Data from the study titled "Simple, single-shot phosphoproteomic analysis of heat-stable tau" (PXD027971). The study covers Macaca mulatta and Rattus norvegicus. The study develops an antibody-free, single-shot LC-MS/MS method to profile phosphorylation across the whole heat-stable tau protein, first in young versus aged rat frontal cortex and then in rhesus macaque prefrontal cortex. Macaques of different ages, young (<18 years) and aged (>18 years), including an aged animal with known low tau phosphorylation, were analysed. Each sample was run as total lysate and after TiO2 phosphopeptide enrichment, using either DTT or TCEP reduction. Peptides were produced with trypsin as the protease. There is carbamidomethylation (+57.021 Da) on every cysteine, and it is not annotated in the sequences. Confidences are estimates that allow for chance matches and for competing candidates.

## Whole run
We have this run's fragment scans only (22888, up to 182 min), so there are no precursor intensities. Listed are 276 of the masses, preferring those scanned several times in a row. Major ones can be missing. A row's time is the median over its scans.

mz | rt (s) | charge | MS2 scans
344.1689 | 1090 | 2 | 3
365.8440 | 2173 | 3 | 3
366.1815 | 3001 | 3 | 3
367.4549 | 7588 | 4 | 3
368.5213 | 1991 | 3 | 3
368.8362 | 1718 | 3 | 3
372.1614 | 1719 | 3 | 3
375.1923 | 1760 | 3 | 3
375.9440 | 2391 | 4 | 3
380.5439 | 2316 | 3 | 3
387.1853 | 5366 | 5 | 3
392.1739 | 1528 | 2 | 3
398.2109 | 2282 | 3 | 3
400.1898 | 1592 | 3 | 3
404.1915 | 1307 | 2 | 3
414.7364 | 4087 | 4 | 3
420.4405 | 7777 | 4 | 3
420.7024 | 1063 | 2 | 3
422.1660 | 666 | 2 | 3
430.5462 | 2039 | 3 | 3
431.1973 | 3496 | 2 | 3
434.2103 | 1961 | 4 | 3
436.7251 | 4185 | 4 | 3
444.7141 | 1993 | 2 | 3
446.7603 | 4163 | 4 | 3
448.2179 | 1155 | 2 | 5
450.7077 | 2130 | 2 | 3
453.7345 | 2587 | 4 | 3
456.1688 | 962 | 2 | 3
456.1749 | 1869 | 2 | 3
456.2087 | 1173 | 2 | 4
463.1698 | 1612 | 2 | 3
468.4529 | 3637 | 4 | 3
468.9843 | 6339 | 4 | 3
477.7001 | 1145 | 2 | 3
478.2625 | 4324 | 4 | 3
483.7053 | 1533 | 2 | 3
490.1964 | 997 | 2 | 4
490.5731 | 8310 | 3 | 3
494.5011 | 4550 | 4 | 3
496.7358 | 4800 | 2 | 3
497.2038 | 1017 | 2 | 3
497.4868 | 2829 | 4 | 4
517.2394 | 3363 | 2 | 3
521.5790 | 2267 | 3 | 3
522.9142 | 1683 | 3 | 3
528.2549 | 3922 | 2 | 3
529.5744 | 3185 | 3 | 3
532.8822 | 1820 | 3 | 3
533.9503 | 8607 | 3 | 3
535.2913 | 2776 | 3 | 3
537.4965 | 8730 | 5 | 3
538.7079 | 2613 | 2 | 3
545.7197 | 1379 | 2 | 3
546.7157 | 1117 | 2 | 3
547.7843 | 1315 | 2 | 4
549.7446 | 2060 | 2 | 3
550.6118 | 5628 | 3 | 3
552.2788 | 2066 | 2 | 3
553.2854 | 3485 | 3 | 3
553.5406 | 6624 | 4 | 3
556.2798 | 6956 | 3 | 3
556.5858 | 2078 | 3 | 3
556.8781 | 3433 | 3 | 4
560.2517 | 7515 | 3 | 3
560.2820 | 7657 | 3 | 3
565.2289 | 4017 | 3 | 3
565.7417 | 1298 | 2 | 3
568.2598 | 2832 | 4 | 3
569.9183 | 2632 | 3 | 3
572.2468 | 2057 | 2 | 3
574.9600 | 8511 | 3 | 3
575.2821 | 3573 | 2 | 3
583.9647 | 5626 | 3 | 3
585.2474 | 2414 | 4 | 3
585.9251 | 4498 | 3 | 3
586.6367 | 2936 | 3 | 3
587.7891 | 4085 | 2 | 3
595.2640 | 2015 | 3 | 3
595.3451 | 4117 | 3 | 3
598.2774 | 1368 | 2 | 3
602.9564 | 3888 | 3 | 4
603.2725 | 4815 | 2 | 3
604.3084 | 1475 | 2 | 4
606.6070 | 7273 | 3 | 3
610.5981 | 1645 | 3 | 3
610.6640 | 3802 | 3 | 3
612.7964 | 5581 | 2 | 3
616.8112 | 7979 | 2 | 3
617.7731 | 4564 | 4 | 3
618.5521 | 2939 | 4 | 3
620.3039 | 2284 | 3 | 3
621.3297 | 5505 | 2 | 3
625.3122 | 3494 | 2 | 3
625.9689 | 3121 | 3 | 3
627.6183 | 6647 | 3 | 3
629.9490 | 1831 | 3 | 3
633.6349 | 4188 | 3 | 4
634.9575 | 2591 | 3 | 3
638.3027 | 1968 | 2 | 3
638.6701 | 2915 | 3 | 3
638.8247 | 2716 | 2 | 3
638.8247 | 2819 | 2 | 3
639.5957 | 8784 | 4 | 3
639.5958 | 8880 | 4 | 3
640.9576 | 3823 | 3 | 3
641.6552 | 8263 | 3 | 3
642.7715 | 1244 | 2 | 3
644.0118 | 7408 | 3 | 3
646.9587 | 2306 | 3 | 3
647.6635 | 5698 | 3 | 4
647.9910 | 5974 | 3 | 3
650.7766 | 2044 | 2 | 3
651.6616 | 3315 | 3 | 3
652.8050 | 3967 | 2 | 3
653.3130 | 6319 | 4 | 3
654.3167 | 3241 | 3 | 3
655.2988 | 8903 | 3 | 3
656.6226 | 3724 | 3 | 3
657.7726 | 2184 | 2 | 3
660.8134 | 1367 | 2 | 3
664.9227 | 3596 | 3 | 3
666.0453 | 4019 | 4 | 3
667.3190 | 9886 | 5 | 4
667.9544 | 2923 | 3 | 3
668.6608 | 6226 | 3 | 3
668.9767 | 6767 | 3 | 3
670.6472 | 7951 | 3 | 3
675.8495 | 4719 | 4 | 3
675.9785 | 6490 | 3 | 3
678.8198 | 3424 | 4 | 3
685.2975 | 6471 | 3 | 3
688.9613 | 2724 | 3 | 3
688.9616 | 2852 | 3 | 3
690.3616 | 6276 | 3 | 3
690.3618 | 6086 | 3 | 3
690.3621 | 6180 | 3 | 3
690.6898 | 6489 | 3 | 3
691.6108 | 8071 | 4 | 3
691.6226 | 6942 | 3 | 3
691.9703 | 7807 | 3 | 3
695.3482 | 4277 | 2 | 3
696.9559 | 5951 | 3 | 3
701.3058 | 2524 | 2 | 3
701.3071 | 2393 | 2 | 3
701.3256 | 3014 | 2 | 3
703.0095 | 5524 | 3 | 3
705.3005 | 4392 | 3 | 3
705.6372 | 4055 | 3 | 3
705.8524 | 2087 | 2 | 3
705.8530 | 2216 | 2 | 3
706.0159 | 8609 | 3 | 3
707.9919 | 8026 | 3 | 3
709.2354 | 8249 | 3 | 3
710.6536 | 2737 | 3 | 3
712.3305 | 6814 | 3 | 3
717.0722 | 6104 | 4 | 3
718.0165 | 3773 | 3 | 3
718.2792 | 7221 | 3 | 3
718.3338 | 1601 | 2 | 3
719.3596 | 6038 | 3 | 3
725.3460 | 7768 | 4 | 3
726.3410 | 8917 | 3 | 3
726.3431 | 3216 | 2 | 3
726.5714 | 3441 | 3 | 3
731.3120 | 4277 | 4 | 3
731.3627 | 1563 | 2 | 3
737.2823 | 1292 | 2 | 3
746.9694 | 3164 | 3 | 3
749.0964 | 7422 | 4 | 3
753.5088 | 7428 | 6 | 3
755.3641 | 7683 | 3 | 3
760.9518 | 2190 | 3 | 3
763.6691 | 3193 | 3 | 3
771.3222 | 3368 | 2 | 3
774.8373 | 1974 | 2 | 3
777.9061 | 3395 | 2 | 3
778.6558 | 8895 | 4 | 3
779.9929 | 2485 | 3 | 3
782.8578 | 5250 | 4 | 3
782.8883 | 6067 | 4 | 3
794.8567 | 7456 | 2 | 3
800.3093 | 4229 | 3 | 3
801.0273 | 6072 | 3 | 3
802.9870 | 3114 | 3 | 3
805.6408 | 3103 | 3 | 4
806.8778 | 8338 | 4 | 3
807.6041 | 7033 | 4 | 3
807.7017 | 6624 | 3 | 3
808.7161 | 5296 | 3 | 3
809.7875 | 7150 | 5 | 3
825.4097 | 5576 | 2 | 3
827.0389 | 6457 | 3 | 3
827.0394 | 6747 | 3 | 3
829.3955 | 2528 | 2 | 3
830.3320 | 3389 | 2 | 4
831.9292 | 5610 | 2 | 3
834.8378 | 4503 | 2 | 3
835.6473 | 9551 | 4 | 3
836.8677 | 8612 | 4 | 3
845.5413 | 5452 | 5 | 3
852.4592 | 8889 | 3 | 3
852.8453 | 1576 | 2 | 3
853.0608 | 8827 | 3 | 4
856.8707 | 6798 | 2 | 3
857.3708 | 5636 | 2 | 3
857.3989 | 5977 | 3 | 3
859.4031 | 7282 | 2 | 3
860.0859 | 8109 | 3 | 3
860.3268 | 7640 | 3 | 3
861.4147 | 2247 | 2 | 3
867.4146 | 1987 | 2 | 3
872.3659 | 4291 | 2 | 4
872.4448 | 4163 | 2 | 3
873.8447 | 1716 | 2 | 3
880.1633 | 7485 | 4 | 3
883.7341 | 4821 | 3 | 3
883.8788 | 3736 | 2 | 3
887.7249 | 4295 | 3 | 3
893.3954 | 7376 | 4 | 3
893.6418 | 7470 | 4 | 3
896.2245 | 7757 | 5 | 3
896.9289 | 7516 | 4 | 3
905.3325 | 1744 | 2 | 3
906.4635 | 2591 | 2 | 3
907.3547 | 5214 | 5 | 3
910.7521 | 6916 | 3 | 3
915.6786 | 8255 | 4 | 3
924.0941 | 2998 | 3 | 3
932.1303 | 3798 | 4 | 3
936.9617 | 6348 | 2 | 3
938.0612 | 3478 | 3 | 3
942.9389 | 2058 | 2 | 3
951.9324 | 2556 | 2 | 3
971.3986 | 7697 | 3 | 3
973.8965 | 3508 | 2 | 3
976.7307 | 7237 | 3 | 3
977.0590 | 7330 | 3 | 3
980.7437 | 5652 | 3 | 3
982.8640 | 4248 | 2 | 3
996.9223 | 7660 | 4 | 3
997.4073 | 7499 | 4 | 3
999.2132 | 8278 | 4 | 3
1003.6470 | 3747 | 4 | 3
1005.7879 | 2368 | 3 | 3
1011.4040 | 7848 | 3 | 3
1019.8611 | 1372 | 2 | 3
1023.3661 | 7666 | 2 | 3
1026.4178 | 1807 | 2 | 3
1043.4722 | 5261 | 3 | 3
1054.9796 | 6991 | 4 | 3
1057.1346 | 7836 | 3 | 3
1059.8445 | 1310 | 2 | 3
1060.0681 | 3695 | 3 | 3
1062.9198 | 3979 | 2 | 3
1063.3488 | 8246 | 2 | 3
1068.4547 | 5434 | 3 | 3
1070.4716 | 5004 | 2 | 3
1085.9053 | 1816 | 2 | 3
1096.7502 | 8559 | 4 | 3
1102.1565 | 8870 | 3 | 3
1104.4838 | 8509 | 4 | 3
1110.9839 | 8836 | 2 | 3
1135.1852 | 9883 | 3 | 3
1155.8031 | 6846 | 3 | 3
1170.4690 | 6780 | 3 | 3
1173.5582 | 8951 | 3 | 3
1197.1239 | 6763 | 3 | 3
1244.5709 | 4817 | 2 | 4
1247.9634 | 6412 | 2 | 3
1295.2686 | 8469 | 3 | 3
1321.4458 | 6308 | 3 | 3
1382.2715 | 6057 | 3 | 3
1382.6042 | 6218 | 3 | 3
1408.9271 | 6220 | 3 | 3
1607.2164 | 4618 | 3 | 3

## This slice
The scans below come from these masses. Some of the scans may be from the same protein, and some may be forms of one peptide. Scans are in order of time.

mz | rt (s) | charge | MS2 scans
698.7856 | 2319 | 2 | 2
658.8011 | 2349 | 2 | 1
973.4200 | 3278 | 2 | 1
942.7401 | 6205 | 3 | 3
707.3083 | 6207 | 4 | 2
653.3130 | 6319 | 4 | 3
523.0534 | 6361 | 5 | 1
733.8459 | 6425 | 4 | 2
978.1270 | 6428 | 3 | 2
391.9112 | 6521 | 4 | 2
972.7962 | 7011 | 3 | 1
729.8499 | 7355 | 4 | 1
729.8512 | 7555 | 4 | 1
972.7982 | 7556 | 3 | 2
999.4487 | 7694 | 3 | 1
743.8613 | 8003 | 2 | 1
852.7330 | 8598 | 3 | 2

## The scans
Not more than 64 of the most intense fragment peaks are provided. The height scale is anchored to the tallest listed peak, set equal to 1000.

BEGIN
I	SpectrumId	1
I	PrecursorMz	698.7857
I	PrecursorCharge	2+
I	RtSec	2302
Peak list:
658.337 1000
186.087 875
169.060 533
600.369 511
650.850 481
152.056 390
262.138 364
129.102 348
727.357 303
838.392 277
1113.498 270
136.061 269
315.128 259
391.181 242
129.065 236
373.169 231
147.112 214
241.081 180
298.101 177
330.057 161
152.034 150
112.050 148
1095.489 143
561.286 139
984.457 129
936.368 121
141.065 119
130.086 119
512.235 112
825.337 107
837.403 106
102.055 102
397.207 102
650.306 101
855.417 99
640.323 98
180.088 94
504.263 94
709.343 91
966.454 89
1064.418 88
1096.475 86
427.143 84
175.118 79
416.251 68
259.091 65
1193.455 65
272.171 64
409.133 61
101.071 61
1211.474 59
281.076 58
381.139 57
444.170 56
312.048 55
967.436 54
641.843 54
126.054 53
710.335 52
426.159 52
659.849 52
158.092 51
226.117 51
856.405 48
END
Annotation: {"101.071": "imm(Q)", "102.055": "imm(E)", "129.102": "y1-H2O", "130.086": "y1-NH3", "147.112": "y1", "158.092": "a2", "169.060": "b2-NH3", "186.087": "b2", "241.081": "EE-H2O internal", "259.091": "EE internal", "262.138": "y2", "298.101": "b3-NH3", "315.128": "b3", "373.169": "y3-H2O", "391.181": "y3", "397.207": "PGLE internal", "426.159": "b4-H2O", "427.143": "b4-NH3", "444.170": "b4", "504.263": "y4", "512.235": "PGLED internal", "561.286": "y5", "640.323": "y6-H2O", "658.337": "y6", "727.357": "y7-H3PO4", "825.337": "y7", "855.417": "y8-H3PO4", "936.368": "y8-NH3", "984.457": "y9-H3PO4", "1064.418": "y9-H2O", "1113.498": "y10-H3PO4", "1211.474": "y10"}
Rank 1: GQEEQS[+79.9663]PGLEDK
Match confidence: confident
Other possibilities: none found
From: Reticulon-1 (Rtn1, Q64548, Rattus norvegicus)

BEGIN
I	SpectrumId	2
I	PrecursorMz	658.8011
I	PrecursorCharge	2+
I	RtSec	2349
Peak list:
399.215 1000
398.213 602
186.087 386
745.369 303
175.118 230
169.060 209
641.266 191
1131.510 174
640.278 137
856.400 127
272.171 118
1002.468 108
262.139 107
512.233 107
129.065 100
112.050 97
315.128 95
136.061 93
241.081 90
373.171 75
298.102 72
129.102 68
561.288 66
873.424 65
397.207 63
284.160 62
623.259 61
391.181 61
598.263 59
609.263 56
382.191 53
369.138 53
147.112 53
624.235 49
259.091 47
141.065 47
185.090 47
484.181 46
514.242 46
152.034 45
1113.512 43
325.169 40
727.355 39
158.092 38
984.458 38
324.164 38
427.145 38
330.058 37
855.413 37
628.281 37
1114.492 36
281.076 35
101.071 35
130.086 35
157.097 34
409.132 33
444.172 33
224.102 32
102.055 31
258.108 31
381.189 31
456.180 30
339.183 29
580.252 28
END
Against scan 1, the neutral mass is about 79.97 Da lighter. The peaks in common include that scan's b2, b3, b4, y1, y2, y3 and y5. Moved by the same mass: that scan's y7 to 745.369, y10 to 1131.510.
Annotation: {"101.071": "imm(Q)", "102.055": "imm(E)", "129.102": "y1-H2O", "130.086": "y1-NH3", "147.112": "y1", "158.092": "a2", "169.060": "b2-NH3", "186.087": "b2", "262.139": "y2", "298.102": "b3-NH3", "315.128": "b3", "373.171": "y3-H2O", "391.181": "y3", "397.207": "PGLE internal", "427.145": "b4-NH3", "444.172": "b4", "512.233": "PGLED internal", "561.288": "y5", "727.355": "y7-H2O", "745.369": "y7", "855.413": "y8-H2O", "856.400": "y8-NH3", "873.424": "y8", "984.458": "y9-H2O", "1002.468": "y9", "1114.492": "y10-NH3", "1131.510": "y10"}
Rank 1: GQEEQSPGLEDK
Match confidence: confident
Other possibilities: none found
From: Reticulon-1 (Rtn1, Q64548, Rattus norvegicus)

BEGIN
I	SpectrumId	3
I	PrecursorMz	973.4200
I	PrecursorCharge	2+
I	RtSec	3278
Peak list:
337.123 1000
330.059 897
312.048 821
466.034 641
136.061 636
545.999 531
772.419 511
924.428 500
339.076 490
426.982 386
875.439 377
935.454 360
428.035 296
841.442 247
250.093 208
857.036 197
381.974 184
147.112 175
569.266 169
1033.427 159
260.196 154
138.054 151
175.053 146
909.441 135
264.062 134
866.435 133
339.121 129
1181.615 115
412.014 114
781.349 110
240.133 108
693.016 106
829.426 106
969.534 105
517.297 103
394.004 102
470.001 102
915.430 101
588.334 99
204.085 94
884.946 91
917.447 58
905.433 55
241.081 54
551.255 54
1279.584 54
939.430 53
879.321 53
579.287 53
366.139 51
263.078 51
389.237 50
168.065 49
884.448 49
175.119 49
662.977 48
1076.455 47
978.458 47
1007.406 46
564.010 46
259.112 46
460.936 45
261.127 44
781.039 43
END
Annotation: {"147.112": "y1", "260.196": "y2", "389.237": "y3", "517.297": "y4", "569.266": "b8-H3PO4", "588.334": "y5", "772.419": "y7", "781.349": "b10-H3PO4", "841.442": "y8-H3PO4", "879.321": "b10", "909.441": "b11-H3PO4", "924.428": "prec-H3PO4^2", "969.534": "y9-H3PO4", "1007.406": "b11", "1181.615": "y11-H3PO4", "1279.584": "y11"}
Rank 1: LGT[+79.9663]GGGGSPDKS[+79.9663]PSAQELK
Match confidence: tentative
Other possibilities: LGTGGGGS[+79.9663]PDKS[+79.9663]PSAQELK (tentative)
From: E3 ubiquitin-protein ligase CHIP (Stub1, A6HD62, Rattus norvegicus)

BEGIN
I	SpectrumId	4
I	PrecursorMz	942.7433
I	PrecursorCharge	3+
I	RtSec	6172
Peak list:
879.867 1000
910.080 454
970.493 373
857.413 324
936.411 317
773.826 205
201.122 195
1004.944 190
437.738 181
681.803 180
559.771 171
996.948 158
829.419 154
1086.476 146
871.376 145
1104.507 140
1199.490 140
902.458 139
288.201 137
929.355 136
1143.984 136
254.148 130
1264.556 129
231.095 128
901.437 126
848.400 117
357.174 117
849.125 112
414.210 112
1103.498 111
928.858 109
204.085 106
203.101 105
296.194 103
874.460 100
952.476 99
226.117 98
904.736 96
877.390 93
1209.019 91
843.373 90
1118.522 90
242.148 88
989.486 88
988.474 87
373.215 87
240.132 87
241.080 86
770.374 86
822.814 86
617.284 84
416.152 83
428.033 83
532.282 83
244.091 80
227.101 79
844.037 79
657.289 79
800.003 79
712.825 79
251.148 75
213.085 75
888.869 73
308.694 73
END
Annotation: {"201.122": "b2", "203.101": "ET-CO internal", "213.085": "PD internal", "231.095": "ET internal", "242.148": "LQ internal", "244.091": "QD internal", "251.148": "HL internal", "296.194": "b3-H2O", "308.694": "y5^2", "357.174": "LQD internal", "373.215": "y6^2", "414.210": "YHL internal", "416.152": "DYH internal", "437.738": "y7^2", "559.771": "y9^2", "617.284": "y10^2", "681.803": "y11^2", "773.826": "y13-H3PO4^2", "822.814": "y13^2", "857.413": "b7", "874.460": "y7", "879.867": "y15-H3PO4^2", "910.080": "prec-H3PO4^3", "928.858": "y15^2", "929.355": "y15^2 isotope", "936.411": "y16-H3PO4^2", "952.476": "b8-H2O", "970.493": "b8", "989.486": "y8", "1004.944": "y17-H3PO4^2", "1086.476": "y18-H3PO4^2", "1118.522": "y9", "1143.984": "y19-H3PO4^2", "1199.490": "b21-H3PO4^2", "1264.556": "y21-H3PO4^2"}
Rank 1: VTLQDYHLPDS[+79.9663]DEDEDEETAIRR
Match confidence: confident
Other possibilities: none found
From: Zinc finger FYVE-type containing 19 (Zfyve19, A0A8I6GL48, Rattus norvegicus)

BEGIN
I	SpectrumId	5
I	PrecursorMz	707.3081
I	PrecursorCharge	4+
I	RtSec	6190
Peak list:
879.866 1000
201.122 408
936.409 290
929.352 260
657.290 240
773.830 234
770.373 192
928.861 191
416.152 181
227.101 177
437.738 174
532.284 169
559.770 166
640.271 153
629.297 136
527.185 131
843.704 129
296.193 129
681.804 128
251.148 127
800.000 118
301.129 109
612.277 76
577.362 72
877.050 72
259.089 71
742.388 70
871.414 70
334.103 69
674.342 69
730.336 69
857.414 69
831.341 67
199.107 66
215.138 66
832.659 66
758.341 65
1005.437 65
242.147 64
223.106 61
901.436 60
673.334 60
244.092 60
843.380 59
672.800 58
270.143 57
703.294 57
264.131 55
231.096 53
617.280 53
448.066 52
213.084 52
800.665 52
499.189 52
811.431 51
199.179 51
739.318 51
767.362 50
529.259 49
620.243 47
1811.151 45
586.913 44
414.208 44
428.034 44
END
Same neutral mass as scan 4, at another charge and at about the same time. The peaks in common include scan 4's b2, b7, y7^2, y9^2, y10^2, y11^2 and y15^2.
Annotation: {"201.122": "b2", "213.084": "PD internal", "215.138": "TL internal", "231.096": "ET internal", "242.147": "LQ internal", "244.092": "QD internal", "251.148": "HL internal", "259.089": "EE internal", "296.193": "b3-H2O", "301.129": "YH internal", "414.208": "YHL internal", "416.152": "DYH internal", "437.738": "y7^2", "559.770": "y9^2", "617.280": "y10^2", "672.800": "y11-H2O^2", "681.804": "y11^2", "739.318": "y12^2", "773.830": "y13-H3PO4^2", "831.341": "y14-H3PO4^2", "857.414": "b7", "879.866": "y15-H3PO4^2", "928.861": "y15^2", "936.409": "y16-H3PO4^2"}
Rank 1: VTLQDYHLPDS[+79.9663]DEDEDEETAIRR
Match confidence: fairly confident
Other possibilities: none found
From: Zinc finger FYVE-type containing 19 (Zfyve19, A0A8I6GL48, Rattus norvegicus)

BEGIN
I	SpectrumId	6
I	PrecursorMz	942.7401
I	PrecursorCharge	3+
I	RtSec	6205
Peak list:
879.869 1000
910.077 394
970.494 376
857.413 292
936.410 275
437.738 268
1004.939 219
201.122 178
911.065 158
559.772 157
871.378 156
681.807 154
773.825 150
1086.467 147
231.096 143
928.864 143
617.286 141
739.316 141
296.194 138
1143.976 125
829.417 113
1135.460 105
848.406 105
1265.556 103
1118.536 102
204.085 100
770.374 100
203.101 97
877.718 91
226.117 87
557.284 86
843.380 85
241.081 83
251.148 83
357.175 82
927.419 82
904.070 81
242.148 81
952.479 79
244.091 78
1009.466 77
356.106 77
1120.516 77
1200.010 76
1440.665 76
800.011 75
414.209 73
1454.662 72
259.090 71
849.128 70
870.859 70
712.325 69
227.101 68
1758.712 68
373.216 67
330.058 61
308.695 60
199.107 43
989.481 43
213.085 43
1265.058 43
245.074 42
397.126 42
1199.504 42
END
Same neutral mass as scan 5, in a different charge state and at about the same time. Recurring here: that scan's b2, b7, y7^2, y9^2, y10^2, y11^2, y12^2 and y15^2.
Annotation: {"201.122": "b2", "203.101": "ET-CO internal", "213.085": "PD internal", "231.096": "ET internal", "241.081": "EE-H2O internal", "242.148": "LQ internal", "244.091": "QD internal", "245.074": "DE internal", "251.148": "HL internal", "259.090": "EE internal", "296.194": "b3-H2O", "308.695": "y5^2", "357.175": "LQD internal", "373.216": "y6^2", "414.209": "YHL internal", "437.738": "y7^2", "557.284": "b5", "559.772": "y9^2", "617.286": "y10^2", "681.807": "y11^2", "739.316": "y12^2", "773.825": "y13-H3PO4^2", "829.417": "a7", "857.413": "b7", "879.869": "y15-H3PO4^2", "910.077": "prec-H3PO4^3", "928.864": "y15^2", "936.410": "y16-H3PO4^2", "952.479": "b8-H2O", "970.494": "b8", "1004.939": "y17-H3PO4^2", "1086.467": "y18-H3PO4^2", "1118.536": "y9", "1135.460": "y18^2", "1143.976": "y19-H3PO4^2", "1199.504": "b21-H3PO4^2", "1200.010": "b21-H3PO4^2 isotope"}
Rank 1: VTLQDYHLPDS[+79.9663]DEDEDEETAIRR
Match confidence: confident
Other possibilities: none found
From: Zinc finger FYVE-type containing 19 (Zfyve19, A0A8I6GL48, Rattus norvegicus)

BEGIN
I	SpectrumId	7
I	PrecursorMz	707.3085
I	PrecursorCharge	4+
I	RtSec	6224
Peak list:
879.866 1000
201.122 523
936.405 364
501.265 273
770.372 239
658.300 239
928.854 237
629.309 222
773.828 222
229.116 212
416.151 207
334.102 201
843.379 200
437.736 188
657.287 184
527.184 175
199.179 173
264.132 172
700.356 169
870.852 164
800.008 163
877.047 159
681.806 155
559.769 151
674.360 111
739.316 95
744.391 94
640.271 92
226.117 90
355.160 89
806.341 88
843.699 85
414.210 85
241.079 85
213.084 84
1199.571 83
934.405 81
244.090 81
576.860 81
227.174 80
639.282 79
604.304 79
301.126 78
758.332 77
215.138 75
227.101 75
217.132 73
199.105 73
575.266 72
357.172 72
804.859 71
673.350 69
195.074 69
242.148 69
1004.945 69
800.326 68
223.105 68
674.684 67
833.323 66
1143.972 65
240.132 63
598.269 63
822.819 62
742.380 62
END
The same precursor as scan 5. Recurring here: that scan's b2, y7^2, y9^2, y11^2, y12^2 and y15^2.
Annotation: {"201.122": "b2", "357.172": "LQD internal", "414.210": "YHL internal", "416.151": "DYH internal", "437.736": "y7^2", "559.769": "y9^2", "681.806": "y11^2", "739.316": "y12^2", "773.828": "y13-H3PO4^2", "822.819": "y13^2", "879.866": "y15-H3PO4^2", "928.854": "y15^2", "936.405": "y16-H3PO4^2", "1004.945": "y17-H3PO4^2", "1143.972": "y19-H3PO4^2"}
Rank 1: VTLQDYHLPDS[+79.9663]DEDEDEETAIRR
Match confidence: fairly confident
Other possibilities: none found
From: Zinc finger FYVE-type containing 19 (Zfyve19, A0A8I6GL48, Rattus norvegicus)

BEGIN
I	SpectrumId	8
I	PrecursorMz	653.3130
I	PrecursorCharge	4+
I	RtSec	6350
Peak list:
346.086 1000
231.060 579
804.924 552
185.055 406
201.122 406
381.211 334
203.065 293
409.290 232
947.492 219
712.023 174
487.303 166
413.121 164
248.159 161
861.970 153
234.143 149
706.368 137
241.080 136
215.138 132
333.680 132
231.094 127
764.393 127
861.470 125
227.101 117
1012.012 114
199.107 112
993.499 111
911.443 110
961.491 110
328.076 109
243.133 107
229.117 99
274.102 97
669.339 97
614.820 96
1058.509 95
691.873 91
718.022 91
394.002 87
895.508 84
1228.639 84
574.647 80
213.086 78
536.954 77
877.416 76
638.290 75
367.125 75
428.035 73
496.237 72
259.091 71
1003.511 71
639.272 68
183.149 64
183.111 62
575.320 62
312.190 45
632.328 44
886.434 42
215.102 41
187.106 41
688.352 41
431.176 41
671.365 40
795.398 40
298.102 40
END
Annotation: {"199.107": "PE-CO internal", "201.122": "DI-CO internal", "203.065": "a2", "215.138": "IE-CO internal", "227.101": "PE internal", "229.117": "DI internal", "231.060": "b2", "231.094": "EE-CO internal", "234.143": "y2", "241.080": "EE-H2O internal", "243.133": "IE internal", "259.091": "EE internal", "328.076": "b3-H2O", "346.086": "b3", "381.211": "y3", "496.237": "y4", "536.954": "y14^3", "574.647": "y15^3", "691.873": "y12^2", "706.368": "y6", "718.022": "y19^3", "804.924": "y14^2", "861.470": "y15^2", "861.970": "y15^2 isotope", "947.492": "y17^2", "961.491": "y9", "1012.012": "y18^2"}
Rank 1: DDDIEEGDLPEHKRPSAPIDFSK
Match confidence: confident
Other possibilities: none found
From: LRP chaperone MESD (Mesd, Q5U2R7, Rattus norvegicus)

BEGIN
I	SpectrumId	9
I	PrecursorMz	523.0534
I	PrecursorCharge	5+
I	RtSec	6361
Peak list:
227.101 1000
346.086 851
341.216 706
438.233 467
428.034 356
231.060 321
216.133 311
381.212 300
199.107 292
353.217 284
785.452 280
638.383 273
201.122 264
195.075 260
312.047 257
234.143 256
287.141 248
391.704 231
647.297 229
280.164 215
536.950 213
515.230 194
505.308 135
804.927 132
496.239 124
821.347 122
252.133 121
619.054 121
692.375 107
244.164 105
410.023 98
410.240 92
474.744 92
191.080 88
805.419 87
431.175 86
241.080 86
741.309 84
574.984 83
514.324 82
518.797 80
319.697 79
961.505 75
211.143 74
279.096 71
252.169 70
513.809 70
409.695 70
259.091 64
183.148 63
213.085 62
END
Annotation: {"216.133": "y2-H2O", "231.060": "b2", "234.143": "y2", "346.086": "b3", "381.212": "y3", "496.239": "y4", "536.950": "y14^3", "804.927": "y14^2", "961.505": "y9"}
Rank 1: DDDIEEGDLPEHKRPSAPIDFSK selected as M+1
Match confidence: fairly confident
Other possibilities: none found
From: LRP chaperone MESD (Mesd, Q5U2R7, Rattus norvegicus)

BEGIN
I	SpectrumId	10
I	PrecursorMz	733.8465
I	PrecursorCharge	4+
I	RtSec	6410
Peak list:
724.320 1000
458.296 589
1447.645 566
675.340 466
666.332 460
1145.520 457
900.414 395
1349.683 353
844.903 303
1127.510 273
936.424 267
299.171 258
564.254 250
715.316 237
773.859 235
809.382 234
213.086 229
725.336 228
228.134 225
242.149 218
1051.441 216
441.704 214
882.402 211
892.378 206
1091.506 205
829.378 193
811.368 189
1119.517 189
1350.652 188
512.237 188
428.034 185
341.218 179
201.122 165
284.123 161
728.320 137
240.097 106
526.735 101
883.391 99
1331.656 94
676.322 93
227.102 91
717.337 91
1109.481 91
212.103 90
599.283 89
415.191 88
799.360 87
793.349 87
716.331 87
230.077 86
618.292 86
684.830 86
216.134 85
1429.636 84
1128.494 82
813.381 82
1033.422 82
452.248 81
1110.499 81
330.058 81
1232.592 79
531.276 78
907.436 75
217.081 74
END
Annotation: {"213.086": "PD internal", "228.134": "GVA internal", "242.149": "VAA internal", "284.123": "PDA internal", "299.171": "GVAA internal", "341.218": "VAAV internal", "452.248": "b5", "458.296": "y4", "512.237": "PDALD internal", "599.283": "b6", "618.292": "y11^2", "675.340": "y13-H3PO4^2", "715.316": "y13-H2O^2", "724.320": "y13^2", "728.320": "b7", "773.859": "y14^2", "799.360": "y7", "809.382": "y15^2", "811.368": "b8-H2O", "829.378": "b8", "844.903": "y16^2", "882.402": "b9-H2O", "900.414": "b9", "936.424": "y8", "1033.422": "y9-H2O", "1051.441": "y9", "1127.510": "b12-H2O", "1145.520": "b12", "1349.683": "y13-H3PO4", "1429.636": "y13-H2O", "1447.645": "y13"}
Rank 1: SPPVAM[+15.9949]ETASTGVAAVPDALDHSSS[+79.9663]PTLK
Match confidence: leaning
Other possibilities: SPPVAM[+15.9949]ETASTGVAAVPDALDHSS[+79.9663]SPTLK (doubtful); SPPVAM[+15.9949]ETASTGVAAVPDALDHS[+79.9663]SSPTLK (doubtful)
From: Reticulon-1 (Rtn1, Q64548, Rattus norvegicus)

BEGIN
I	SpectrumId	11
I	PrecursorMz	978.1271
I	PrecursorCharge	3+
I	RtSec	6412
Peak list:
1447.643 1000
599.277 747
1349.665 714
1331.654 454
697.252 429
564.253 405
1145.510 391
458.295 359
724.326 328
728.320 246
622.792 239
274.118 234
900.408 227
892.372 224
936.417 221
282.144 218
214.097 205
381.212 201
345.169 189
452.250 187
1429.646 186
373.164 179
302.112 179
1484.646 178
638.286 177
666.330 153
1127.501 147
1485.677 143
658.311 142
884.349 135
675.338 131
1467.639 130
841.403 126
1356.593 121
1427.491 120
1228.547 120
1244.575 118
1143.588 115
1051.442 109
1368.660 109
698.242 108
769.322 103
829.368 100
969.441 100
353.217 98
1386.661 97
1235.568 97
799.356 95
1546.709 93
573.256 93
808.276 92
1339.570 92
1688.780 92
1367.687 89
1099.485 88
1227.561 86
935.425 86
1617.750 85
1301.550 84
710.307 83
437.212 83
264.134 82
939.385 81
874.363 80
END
Annotation: {"264.134": "b3-H2O", "282.144": "b3", "353.217": "a4", "381.212": "b4", "437.212": "ALDH internal", "452.250": "b5", "458.295": "y4", "599.277": "b6", "675.338": "y13-H3PO4^2", "710.307": "b7-H2O", "724.326": "y13^2", "728.320": "b7", "799.356": "y7", "829.368": "b8", "900.408": "b9", "936.417": "y8", "969.441": "b10-H2O", "1051.442": "y9", "1127.501": "b12-H2O", "1145.510": "b12", "1235.568": "y11", "1244.575": "b13", "1349.665": "y13-H3PO4", "1386.661": "b15", "1429.646": "y13-H2O", "1447.643": "y13", "1546.709": "y14", "1617.750": "y15", "1688.780": "y16"}
Rank 1: SPPVAM[+15.9949]ETASTGVAAVPDALDHSSS[+79.9663]PTLK
Match confidence: leaning
Other possibilities: SPPVAM[+15.9949]ETASTGVAAVPDALDHSS[+79.9663]SPTLK (doubtful); SPPVAM[+15.9949]ETASTGVAAVPDALDHS[+79.9663]SSPTLK (doubtful); PSPVAM[+15.9949]ETASTGVAAVPDALDHS[+79.9663]SSPTLK (doubtful)
From: Reticulon-1 (Rtn1, Q64548, Rattus norvegicus)

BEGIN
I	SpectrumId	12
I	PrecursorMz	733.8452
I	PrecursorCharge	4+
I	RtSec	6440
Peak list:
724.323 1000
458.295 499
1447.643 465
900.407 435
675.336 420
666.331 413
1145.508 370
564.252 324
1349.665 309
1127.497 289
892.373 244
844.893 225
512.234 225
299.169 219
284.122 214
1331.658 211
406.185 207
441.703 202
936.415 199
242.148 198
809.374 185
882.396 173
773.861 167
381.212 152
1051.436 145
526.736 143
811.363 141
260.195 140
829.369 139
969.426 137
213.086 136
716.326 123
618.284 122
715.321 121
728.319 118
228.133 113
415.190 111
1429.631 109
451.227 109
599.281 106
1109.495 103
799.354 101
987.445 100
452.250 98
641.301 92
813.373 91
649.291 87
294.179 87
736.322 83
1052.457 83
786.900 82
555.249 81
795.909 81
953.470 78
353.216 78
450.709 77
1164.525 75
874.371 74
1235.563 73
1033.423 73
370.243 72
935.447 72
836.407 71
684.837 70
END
Annotation: {"213.086": "PD internal", "228.133": "GVA internal", "242.148": "VAA internal", "260.195": "y2", "284.122": "PDA internal", "294.179": "PPV internal", "299.169": "GVAA internal", "353.216": "a4", "381.212": "b4", "452.250": "b5", "458.295": "y4", "512.234": "PDALD internal", "599.281": "b6", "618.284": "y11^2", "649.291": "PDALDH internal", "675.336": "y13-H3PO4^2", "715.321": "y13-H2O^2", "724.323": "y13^2", "728.319": "b7", "773.861": "y14^2", "795.909": "y16-H3PO4^2", "799.354": "y7", "809.374": "y15^2", "811.363": "b8-H2O", "829.369": "b8", "836.407": "b9-CH4SO", "844.893": "y16^2", "882.396": "b9-H2O", "900.407": "b9", "936.415": "y8", "953.470": "y9-H3PO4", "969.426": "b10-H2O", "987.445": "b10", "1033.423": "y9-H2O", "1051.436": "y9", "1127.497": "b12-H2O", "1145.508": "b12", "1164.525": "y10", "1235.563": "y11", "1349.665": "y13-H3PO4", "1429.631": "y13-H2O", "1447.643": "y13"}
Rank 1: SPPVAM[+15.9949]ETASTGVAAVPDALDHSSS[+79.9663]PTLK
Match confidence: leaning
Other possibilities: SPPVAM[+15.9949]ETASTGVAAVPDALDHSS[+79.9663]SPTLK (doubtful); SPPVAM[+15.9949]ETASTGVAAVPDALDHS[+79.9663]SSPTLK (doubtful)
From: Reticulon-1 (Rtn1, Q64548, Rattus norvegicus)

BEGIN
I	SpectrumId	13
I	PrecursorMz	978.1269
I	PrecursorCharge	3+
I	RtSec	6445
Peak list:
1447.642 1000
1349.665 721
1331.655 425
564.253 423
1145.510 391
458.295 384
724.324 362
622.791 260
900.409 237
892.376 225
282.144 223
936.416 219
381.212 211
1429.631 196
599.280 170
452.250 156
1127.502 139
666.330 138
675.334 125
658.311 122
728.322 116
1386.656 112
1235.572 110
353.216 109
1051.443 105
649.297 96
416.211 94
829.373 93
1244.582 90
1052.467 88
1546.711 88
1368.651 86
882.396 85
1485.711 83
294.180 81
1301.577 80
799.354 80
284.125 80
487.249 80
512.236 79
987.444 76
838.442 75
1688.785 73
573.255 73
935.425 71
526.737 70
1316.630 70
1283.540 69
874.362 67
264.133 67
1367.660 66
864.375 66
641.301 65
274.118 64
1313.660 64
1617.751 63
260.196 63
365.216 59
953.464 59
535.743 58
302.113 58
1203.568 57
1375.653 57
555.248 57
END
Annotation: {"260.196": "y2", "264.133": "b3-H2O", "282.144": "b3", "284.125": "PDA internal", "294.180": "PPV internal", "353.216": "a4", "365.216": "PPVA internal", "381.212": "b4", "452.250": "b5", "458.295": "y4", "512.236": "PDALD internal", "599.280": "b6", "649.297": "PDALDH internal", "675.334": "y13-H3PO4^2", "724.324": "y13^2", "728.322": "b7", "799.354": "y7", "829.373": "b8", "838.442": "y8-H3PO4", "882.396": "b9-H2O", "900.409": "b9", "936.416": "y8", "953.464": "y9-H3PO4", "987.444": "b10", "1051.443": "y9", "1127.502": "b12-H2O", "1145.510": "b12", "1235.572": "y11", "1244.582": "b13", "1349.665": "y13-H3PO4", "1368.651": "b15-H2O", "1386.656": "b15", "1429.631": "y13-H2O", "1447.642": "y13", "1485.711": "b16", "1546.711": "y14", "1617.751": "y15", "1688.785": "y16"}
Rank 1: SPPVAM[+15.9949]ETASTGVAAVPDALDHSSS[+79.9663]PTLK
Match confidence: leaning
Other possibilities: SPPVAM[+15.9949]ETASTGVAAVPDALDHSS[+79.9663]SPTLK (doubtful); SPPVAM[+15.9949]ETASTGVAAVPDALDHS[+79.9663]SSPTLK (doubtful); PSPVAM[+15.9949]ETASTGVAAVPDALDHSS[+79.9663]SPTLK (doubtful)
From: Reticulon-1 (Rtn1, Q64548, Rattus norvegicus)

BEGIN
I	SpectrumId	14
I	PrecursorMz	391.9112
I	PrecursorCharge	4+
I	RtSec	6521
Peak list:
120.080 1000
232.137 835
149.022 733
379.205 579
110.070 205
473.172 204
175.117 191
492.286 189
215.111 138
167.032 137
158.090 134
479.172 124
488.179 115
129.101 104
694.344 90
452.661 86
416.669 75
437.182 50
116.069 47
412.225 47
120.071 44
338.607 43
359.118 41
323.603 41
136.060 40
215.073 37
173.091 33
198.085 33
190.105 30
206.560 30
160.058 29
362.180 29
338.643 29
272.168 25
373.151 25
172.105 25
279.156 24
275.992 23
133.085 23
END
Annotation: none
Rank 1: no reliable match

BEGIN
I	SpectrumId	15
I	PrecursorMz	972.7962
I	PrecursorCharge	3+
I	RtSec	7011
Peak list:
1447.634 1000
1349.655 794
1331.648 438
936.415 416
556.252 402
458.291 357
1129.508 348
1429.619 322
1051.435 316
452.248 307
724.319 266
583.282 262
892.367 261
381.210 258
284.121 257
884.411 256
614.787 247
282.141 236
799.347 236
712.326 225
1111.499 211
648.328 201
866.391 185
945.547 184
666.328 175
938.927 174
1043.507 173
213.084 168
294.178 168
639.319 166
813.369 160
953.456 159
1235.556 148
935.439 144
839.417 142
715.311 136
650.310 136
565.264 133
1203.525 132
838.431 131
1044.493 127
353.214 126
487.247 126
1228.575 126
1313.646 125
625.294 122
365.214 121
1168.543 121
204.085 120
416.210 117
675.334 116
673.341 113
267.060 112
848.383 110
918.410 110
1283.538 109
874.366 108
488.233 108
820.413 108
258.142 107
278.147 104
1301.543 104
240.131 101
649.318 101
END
Annotation: {"213.084": "PD internal", "240.131": "TGV-H2O internal", "258.142": "TGV internal", "282.141": "b3", "284.121": "PDA internal", "294.178": "PPV internal", "353.214": "a4", "365.214": "PPVA internal", "381.210": "b4", "452.248": "b5", "458.291": "y4", "583.282": "b6", "625.294": "y5", "675.334": "y13-H3PO4^2", "712.326": "b7", "715.311": "y13-H2O^2", "724.319": "y13^2", "799.347": "y7", "813.369": "b8", "838.431": "y8-H3PO4", "866.391": "b9-H2O", "884.411": "b9", "918.410": "y8-H2O", "936.415": "y8", "953.456": "y9-H3PO4", "1051.435": "y9", "1111.499": "b12-H2O", "1129.508": "b12", "1228.575": "b13", "1235.556": "y11", "1349.655": "y13-H3PO4", "1429.619": "y13-H2O", "1447.634": "y13"}
Rank 1: SPPVAMETASTGVAAVPDALDHSSS[+79.9663]PTLK
Match confidence: leaning
Other possibilities: SPPVAMETASTGVAAVPDALDHS[+79.9663]SSPTLK (doubtful)
From: Reticulon-1 (Rtn1, Q64548, Rattus norvegicus)

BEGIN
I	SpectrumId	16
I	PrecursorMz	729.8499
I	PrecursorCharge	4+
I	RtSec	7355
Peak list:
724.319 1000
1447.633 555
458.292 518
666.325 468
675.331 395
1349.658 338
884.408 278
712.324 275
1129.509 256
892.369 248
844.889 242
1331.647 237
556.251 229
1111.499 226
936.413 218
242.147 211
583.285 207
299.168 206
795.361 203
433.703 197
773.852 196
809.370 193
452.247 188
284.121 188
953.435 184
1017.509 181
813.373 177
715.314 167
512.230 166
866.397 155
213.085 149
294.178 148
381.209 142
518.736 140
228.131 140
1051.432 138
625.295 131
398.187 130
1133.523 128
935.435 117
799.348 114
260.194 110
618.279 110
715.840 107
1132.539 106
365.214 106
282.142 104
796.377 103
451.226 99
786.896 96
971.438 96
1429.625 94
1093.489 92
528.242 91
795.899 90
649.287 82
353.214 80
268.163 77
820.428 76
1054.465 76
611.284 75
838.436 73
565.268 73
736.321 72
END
Annotation: {"213.085": "PD internal", "228.131": "GVA internal", "242.147": "VAA internal", "260.194": "y2", "268.163": "PVA internal", "282.142": "b3", "284.121": "PDA internal", "294.178": "PPV internal", "299.168": "GVAA internal", "353.214": "a4", "365.214": "PPVA internal", "381.209": "b4", "452.247": "b5", "458.292": "y4", "512.230": "PDALD internal", "528.242": "PVAME internal", "565.268": "b6-H2O", "583.285": "b6", "618.279": "y11^2", "625.295": "y5", "649.287": "PDALDH internal", "675.331": "y13-H3PO4^2", "712.324": "b7", "715.314": "y13-H2O^2", "724.319": "y13^2", "773.852": "y14^2", "795.361": "b8-H2O", "795.899": "y16-H3PO4^2", "799.348": "y7", "809.370": "y15^2", "813.373": "b8", "838.436": "y8-H3PO4", "844.889": "y16^2", "866.397": "b9-H2O", "884.408": "b9", "936.413": "y8", "953.435": "b10-H2O", "971.438": "b10", "1051.432": "y9", "1054.465": "b11-H2O", "1111.499": "b12-H2O", "1129.509": "b12", "1349.658": "y13-H3PO4", "1429.625": "y13-H2O", "1447.633": "y13"}
Rank 1: SPPVAMETASTGVAAVPDALDHSSS[+79.9663]PTLK
Match confidence: fairly confident
Other possibilities: SPPVAMETASTGVAAVPDALDHS[+79.9663]SSPTLK (doubtful)
From: Reticulon-1 (Rtn1, Q64548, Rattus norvegicus)

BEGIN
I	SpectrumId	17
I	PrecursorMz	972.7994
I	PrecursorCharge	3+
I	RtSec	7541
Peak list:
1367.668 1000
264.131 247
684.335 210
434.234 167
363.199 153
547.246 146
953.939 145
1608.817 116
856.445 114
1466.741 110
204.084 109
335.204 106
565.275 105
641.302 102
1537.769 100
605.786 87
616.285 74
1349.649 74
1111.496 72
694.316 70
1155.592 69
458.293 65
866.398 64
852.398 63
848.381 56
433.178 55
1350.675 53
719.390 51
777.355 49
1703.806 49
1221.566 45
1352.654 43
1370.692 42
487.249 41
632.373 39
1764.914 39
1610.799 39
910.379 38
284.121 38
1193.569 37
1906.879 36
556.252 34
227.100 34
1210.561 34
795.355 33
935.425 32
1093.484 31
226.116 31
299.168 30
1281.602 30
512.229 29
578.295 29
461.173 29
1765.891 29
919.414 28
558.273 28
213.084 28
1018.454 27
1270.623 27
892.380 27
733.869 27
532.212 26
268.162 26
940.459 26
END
Annotation: {"213.084": "PD internal", "264.131": "b3-H3PO4", "268.162": "PVA internal", "284.121": "PDA internal", "299.168": "GVAA internal", "363.199": "b4-H3PO4", "433.178": "a4", "434.234": "b5-H3PO4", "458.293": "y4", "461.173": "b4", "512.229": "PDALD internal", "532.212": "b5", "565.275": "b6-H3PO4", "578.295": "y11^2", "684.335": "y13^2", "694.316": "b7-H3PO4", "719.390": "y7", "733.869": "y14^2", "795.355": "b8-H3PO4", "856.445": "y8", "866.398": "b9-H3PO4", "1111.496": "b12-H3PO4", "1155.592": "y11", "1210.561": "b13-H3PO4", "1270.623": "y12", "1281.602": "b14-H3PO4", "1349.649": "y13-H2O", "1352.654": "b15-H3PO4", "1367.668": "y13", "1466.741": "y14", "1537.769": "y15", "1608.817": "y16", "1764.914": "y18"}
Rank 1: S[+79.9663]PPVAMETASTGVAAVPDALDHSSSPTLK
Match confidence: confident
Other possibilities: none found
From: Reticulon-1 (Rtn1, Q64548, Rattus norvegicus)

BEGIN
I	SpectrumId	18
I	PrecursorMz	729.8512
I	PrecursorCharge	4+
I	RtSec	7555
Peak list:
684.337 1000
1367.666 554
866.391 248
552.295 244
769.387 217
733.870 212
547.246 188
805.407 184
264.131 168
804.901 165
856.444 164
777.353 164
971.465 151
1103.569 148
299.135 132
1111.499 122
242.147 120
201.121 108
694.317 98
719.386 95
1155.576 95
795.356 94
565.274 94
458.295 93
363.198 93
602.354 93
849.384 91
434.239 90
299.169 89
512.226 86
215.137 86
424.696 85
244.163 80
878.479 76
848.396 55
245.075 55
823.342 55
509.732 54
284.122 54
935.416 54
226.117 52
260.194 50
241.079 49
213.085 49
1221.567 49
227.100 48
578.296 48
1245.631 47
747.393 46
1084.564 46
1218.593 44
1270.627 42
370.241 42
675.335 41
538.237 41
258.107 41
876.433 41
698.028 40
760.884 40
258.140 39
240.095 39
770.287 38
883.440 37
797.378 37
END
The same neutral mass as scan 17, in a different charge state and at about the same time. The peaks in common include that scan's y7, y8, y11, y11^2, y12, y13, y13^2 and y14^2.
Annotation: {"213.085": "PD internal", "215.137": "TL internal", "242.147": "VAA internal", "258.140": "TGV internal", "260.194": "y2", "264.131": "b3-H3PO4", "284.122": "PDA internal", "299.169": "GVAA internal", "363.198": "b4-H3PO4", "434.239": "b5-H3PO4", "458.295": "y4", "512.226": "PDALD internal", "565.274": "b6-H3PO4", "578.296": "y11^2", "675.335": "y21^3", "684.337": "y13^2", "694.317": "b7-H3PO4", "719.386": "y7", "733.870": "y14^2", "760.884": "y15-NH3^2", "769.387": "y15^2", "795.356": "b8-H3PO4", "804.901": "y16^2", "805.407": "y16^2 isotope", "856.444": "y8", "866.391": "b9-H3PO4", "971.465": "y9", "1084.564": "y10", "1111.499": "b12-H3PO4", "1155.576": "y11", "1270.627": "y12", "1367.666": "y13"}
Rank 1: S[+79.9663]PPVAMETASTGVAAVPDALDHSSSPTLK
Match confidence: fairly confident
Other possibilities: none found
From: Reticulon-1 (Rtn1, Q64548, Rattus norvegicus)

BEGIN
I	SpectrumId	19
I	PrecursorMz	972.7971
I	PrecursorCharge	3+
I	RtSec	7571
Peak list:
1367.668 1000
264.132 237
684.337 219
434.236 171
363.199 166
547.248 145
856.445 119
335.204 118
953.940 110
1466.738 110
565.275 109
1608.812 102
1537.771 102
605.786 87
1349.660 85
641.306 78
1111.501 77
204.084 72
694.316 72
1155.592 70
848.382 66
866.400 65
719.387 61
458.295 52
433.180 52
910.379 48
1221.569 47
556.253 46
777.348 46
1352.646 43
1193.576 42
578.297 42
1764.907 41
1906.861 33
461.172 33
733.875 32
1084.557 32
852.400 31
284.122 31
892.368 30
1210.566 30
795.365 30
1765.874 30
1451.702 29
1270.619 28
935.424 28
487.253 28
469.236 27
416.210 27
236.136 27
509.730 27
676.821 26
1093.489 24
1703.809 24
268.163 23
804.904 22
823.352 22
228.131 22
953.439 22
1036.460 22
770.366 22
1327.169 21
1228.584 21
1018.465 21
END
The same neutral mass as scan 18, in a different charge state and at about the same time. The peaks in common include that scan's y10, y11, y11^2, y12, y13, y13^2, y14^2 and y16^2.
Annotation: {"228.131": "GVA internal", "264.132": "b3-H3PO4", "268.163": "PVA internal", "284.122": "PDA internal", "363.199": "b4-H3PO4", "433.180": "a4", "434.236": "b5-H3PO4", "458.295": "y4", "461.172": "b4", "565.275": "b6-H3PO4", "578.297": "y11^2", "684.337": "y13^2", "694.316": "b7-H3PO4", "719.387": "y7", "733.875": "y14^2", "795.365": "b8-H3PO4", "804.904": "y16^2", "856.445": "y8", "866.400": "b9-H3PO4", "953.439": "b10-H3PO4", "1084.557": "y10", "1111.501": "b12-H3PO4", "1155.592": "y11", "1210.566": "b13-H3PO4", "1228.584": "y25^2", "1270.619": "y12", "1349.660": "y13-H2O", "1352.646": "b15-H3PO4", "1367.668": "y13", "1451.702": "b16-H3PO4", "1466.738": "y14", "1537.771": "y15", "1608.812": "y16", "1764.907": "y18"}
Rank 1: S[+79.9663]PPVAMETASTGVAAVPDALDHSSSPTLK
Match confidence: confident
Other possibilities: none found
From: Reticulon-1 (Rtn1, Q64548, Rattus norvegicus)

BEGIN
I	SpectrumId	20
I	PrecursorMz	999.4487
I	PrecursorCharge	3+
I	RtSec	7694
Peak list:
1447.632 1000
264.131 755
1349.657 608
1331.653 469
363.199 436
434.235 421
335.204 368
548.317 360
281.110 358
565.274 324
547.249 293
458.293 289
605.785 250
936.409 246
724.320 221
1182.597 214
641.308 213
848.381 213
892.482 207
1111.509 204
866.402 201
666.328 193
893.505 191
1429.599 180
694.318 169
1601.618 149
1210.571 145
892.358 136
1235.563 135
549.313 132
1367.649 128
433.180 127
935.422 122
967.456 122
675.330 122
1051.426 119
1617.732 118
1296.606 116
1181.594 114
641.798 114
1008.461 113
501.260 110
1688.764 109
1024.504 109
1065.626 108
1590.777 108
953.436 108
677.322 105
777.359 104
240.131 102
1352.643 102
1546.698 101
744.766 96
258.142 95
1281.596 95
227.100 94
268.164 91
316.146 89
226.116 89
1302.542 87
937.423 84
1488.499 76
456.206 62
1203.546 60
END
Relative to scan 17, the neutral mass is about 79.95 Da heavier. Recurring here: scan 17's y4. Moved by the same mass, divided by the ion's charge: scan 17's y8 to 936.409, y11 to 1235.563, y13 to 1447.632, y13^2 to 724.320, y14 to 1546.698.
Annotation: {"240.131": "TGV-H2O internal", "258.142": "TGV internal", "264.131": "b3-H3PO4", "268.164": "PVA internal", "363.199": "b4-H3PO4", "434.235": "b5-H3PO4", "458.293": "y4", "565.274": "b6-H3PO4", "675.330": "y13-H3PO4^2", "694.318": "b7-H3PO4", "724.320": "y13^2", "866.402": "b9-H3PO4", "936.409": "y8", "953.436": "b10-H3PO4", "1008.461": "y20-NH3^2", "1210.571": "b13-H3PO4", "1235.563": "y11", "1281.596": "b14-H3PO4", "1349.657": "y13-H3PO4", "1352.643": "b15-H3PO4", "1447.632": "y13", "1546.698": "y14", "1617.732": "y15", "1688.764": "y16"}
Rank 1: S[+79.9663]PPVAMETASTGVAAVPDALDHSSS[+79.9663]PTLK
Match confidence: leaning
Other possibilities: S[+79.9663]PPVAMETASTGVAAVPDALDHSS[+79.9663]SPTLK (doubtful); S[+79.9663]PPVAMETASTGVAAVPDALDHS[+79.9663]SSPTLK (doubtful)
From: Reticulon-1 (Rtn1, Q64548, Rattus norvegicus)

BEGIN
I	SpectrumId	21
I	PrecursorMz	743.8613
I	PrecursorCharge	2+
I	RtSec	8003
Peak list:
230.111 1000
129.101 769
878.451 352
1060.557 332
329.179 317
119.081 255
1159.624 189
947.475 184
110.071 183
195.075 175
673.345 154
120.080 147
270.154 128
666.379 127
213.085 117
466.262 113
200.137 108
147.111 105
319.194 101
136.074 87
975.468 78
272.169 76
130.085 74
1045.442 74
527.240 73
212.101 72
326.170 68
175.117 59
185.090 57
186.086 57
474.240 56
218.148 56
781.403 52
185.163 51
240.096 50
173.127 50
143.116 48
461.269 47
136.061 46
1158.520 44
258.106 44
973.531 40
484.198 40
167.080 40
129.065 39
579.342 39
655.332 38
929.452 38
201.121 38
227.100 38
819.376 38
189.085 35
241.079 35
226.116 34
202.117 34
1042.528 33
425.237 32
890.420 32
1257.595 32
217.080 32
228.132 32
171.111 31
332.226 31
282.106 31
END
Annotation: {"120.080": "imm(F)", "129.101": "y1-H2O", "130.085": "y1-NH3", "147.111": "y1", "200.137": "y2-H2O", "201.121": "y2-NH3", "202.117": "a2", "212.101": "b2-H2O", "213.085": "b2-NH3", "218.148": "y2", "228.132": "QV internal", "230.111": "b2", "319.194": "y3", "329.179": "b3", "425.237": "b4-NH3", "466.262": "y4", "474.240": "y9-H3PO4^2", "579.342": "y5", "666.379": "y6", "781.403": "y7", "878.451": "y8", "947.475": "y9-H3PO4", "1045.442": "y9", "1060.557": "y10-H3PO4", "1159.624": "y11-H3PO4", "1257.595": "y11"}
Rank 1: TQVLS[+79.9663]PDSLFTAK
Match confidence: confident
Other possibilities: none found
From: Afadin (AFDN, F7HG05, Macaca mulatta)

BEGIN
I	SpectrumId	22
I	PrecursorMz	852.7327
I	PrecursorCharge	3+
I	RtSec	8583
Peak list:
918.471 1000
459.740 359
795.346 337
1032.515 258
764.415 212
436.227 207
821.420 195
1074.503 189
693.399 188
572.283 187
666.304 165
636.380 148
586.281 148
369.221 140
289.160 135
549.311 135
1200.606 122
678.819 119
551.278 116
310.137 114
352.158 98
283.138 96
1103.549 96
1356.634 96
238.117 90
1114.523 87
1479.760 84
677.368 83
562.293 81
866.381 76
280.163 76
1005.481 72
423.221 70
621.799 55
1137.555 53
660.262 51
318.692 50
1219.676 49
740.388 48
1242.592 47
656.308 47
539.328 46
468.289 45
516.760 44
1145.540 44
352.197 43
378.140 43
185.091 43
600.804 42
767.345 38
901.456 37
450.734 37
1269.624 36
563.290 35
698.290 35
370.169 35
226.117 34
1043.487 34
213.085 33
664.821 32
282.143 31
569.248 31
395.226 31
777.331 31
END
Annotation: {"185.091": "b2", "213.085": "PD internal", "282.143": "b3", "283.138": "PAN internal", "289.160": "y3", "310.137": "PPD internal", "370.169": "PGSQ internal", "378.140": "PLS[+79.9663] internal", "423.221": "PPDL internal", "436.227": "y4", "450.734": "y9-H2O^2", "459.740": "y9^2", "516.760": "y10^2", "549.311": "y5", "551.278": "PPDLQ internal", "569.248": "PDLQD internal", "600.804": "y12^2", "666.304": "PPDLQD internal", "677.368": "y6", "698.290": "PDLQDE internal", "740.388": "y15-H3PO4^2", "821.420": "y8", "918.471": "y9", "1032.515": "y10", "1103.549": "y11", "1137.555": "y22-H3PO4^2", "1200.606": "y12", "1269.624": "y13-H3PO4", "1479.760": "y15-H3PO4"}
Rank 1: [+42.0106]-AAPPDLQDEPLS[+79.9663]PANPGSQLFGGR
Match confidence: confident
Other possibilities: none found
From: Reticulon-1 (Rtn1, Q64548, Rattus norvegicus)

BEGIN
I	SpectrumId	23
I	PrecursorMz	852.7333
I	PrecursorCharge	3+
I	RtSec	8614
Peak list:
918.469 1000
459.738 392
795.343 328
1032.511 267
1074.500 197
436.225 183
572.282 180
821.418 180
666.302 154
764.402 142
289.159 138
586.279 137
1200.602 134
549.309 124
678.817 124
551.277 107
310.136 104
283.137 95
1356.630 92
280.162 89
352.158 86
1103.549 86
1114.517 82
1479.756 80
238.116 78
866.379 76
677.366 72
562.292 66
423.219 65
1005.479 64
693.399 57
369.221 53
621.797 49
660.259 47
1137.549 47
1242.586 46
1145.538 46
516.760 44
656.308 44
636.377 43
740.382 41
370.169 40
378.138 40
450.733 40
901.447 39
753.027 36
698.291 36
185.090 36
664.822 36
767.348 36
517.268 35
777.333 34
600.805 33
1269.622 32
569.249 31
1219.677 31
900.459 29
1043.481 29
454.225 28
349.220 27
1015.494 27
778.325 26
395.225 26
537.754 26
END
Same precursor as scan 22. Recurring here: that scan's y8, y9, y9^2, y10, y10^2, y11, y12 and y12^2.
Annotation: {"185.090": "b2", "283.137": "PAN internal", "289.159": "y3", "310.136": "PPD internal", "370.169": "PGSQ internal", "378.138": "PLS[+79.9663] internal", "423.219": "PPDL internal", "436.225": "y4", "450.733": "y9-H2O^2", "454.225": "PDLQ internal", "459.738": "y9^2", "516.760": "y10^2", "549.309": "y5", "551.277": "PPDLQ internal", "569.249": "PDLQD internal", "600.805": "y12^2", "666.302": "PPDLQD internal", "677.366": "y6", "698.291": "PDLQDE internal", "740.382": "y15-H3PO4^2", "764.402": "y7", "821.418": "y8", "900.459": "y9-H2O", "901.447": "y9-NH3", "918.469": "y9", "1015.494": "y10-NH3", "1032.511": "y10", "1103.549": "y11", "1137.549": "y22-H3PO4^2", "1200.602": "y12", "1269.622": "y13-H3PO4", "1479.756": "y15-H3PO4"}
Rank 1: [+42.0106]-AAPPDLQDEPLS[+79.9663]PANPGSQLFGGR
Match confidence: confident
Other possibilities: none found
From: Reticulon-1 (Rtn1, Q64548, Rattus norvegicus)

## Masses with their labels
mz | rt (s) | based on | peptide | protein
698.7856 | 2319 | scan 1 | GQEEQS[+79.9663]PGLEDK | Rtn1
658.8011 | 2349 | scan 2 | GQEEQSPGLEDK | Rtn1
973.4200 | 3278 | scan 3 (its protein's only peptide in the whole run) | LGT[+79.9663]GGGGSPDKS[+79.9663]PSAQELK (site uncertain) | Stub1 (rests on one peptide)
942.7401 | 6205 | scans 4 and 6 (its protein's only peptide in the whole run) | VTLQDYHLPDS[+79.9663]DEDEDEETAIRR | Zfyve19 (rests on one peptide)
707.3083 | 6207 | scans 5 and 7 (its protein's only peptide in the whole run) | VTLQDYHLPDS[+79.9663]DEDEDEETAIRR | Zfyve19 (rests on one peptide)
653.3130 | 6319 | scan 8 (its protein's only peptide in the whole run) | DDDIEEGDLPEHKRPSAPIDFSK | Mesd (rests on one peptide)
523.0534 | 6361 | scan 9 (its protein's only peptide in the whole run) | DDDIEEGDLPEHKRPSAPIDFSK selected as M+1 | Mesd (rests on one peptide)
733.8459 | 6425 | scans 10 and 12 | SPPVAM[+15.9949]ETASTGVAAVPDALDHSSS[+79.9663]PTLK (site uncertain) | Rtn1
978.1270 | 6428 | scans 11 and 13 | SPPVAM[+15.9949]ETASTGVAAVPDALDHSSS[+79.9663]PTLK (site uncertain) | Rtn1
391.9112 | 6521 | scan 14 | unassigned | -
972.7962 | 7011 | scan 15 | SPPVAMETASTGVAAVPDALDHSSS[+79.9663]PTLK (site uncertain) | Rtn1
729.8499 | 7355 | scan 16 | SPPVAMETASTGVAAVPDALDHSSS[+79.9663]PTLK (site uncertain) | Rtn1
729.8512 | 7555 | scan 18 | S[+79.9663]PPVAMETASTGVAAVPDALDHSSSPTLK | Rtn1
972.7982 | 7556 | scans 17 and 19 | S[+79.9663]PPVAMETASTGVAAVPDALDHSSSPTLK | Rtn1
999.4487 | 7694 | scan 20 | S[+79.9663]PPVAMETASTGVAAVPDALDHSSS[+79.9663]PTLK (site uncertain) | Rtn1
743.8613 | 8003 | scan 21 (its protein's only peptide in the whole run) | TQVLS[+79.9663]PDSLFTAK | AFDN (rests on one peptide)
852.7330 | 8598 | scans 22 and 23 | [+42.0106]-AAPPDLQDEPLS[+79.9663]PANPGSQLFGGR | Rtn1

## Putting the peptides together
- Scans 1, 2, 10, 11, 12, 13, 15, 16, 17, 18, 19, 20, 22 and 23: 3 peptides of Reticulon-1 (Rtn1, Q64548, Rattus norvegicus). These scans cover residues 2-25, 68-96 and 205-216 of its 777 residues.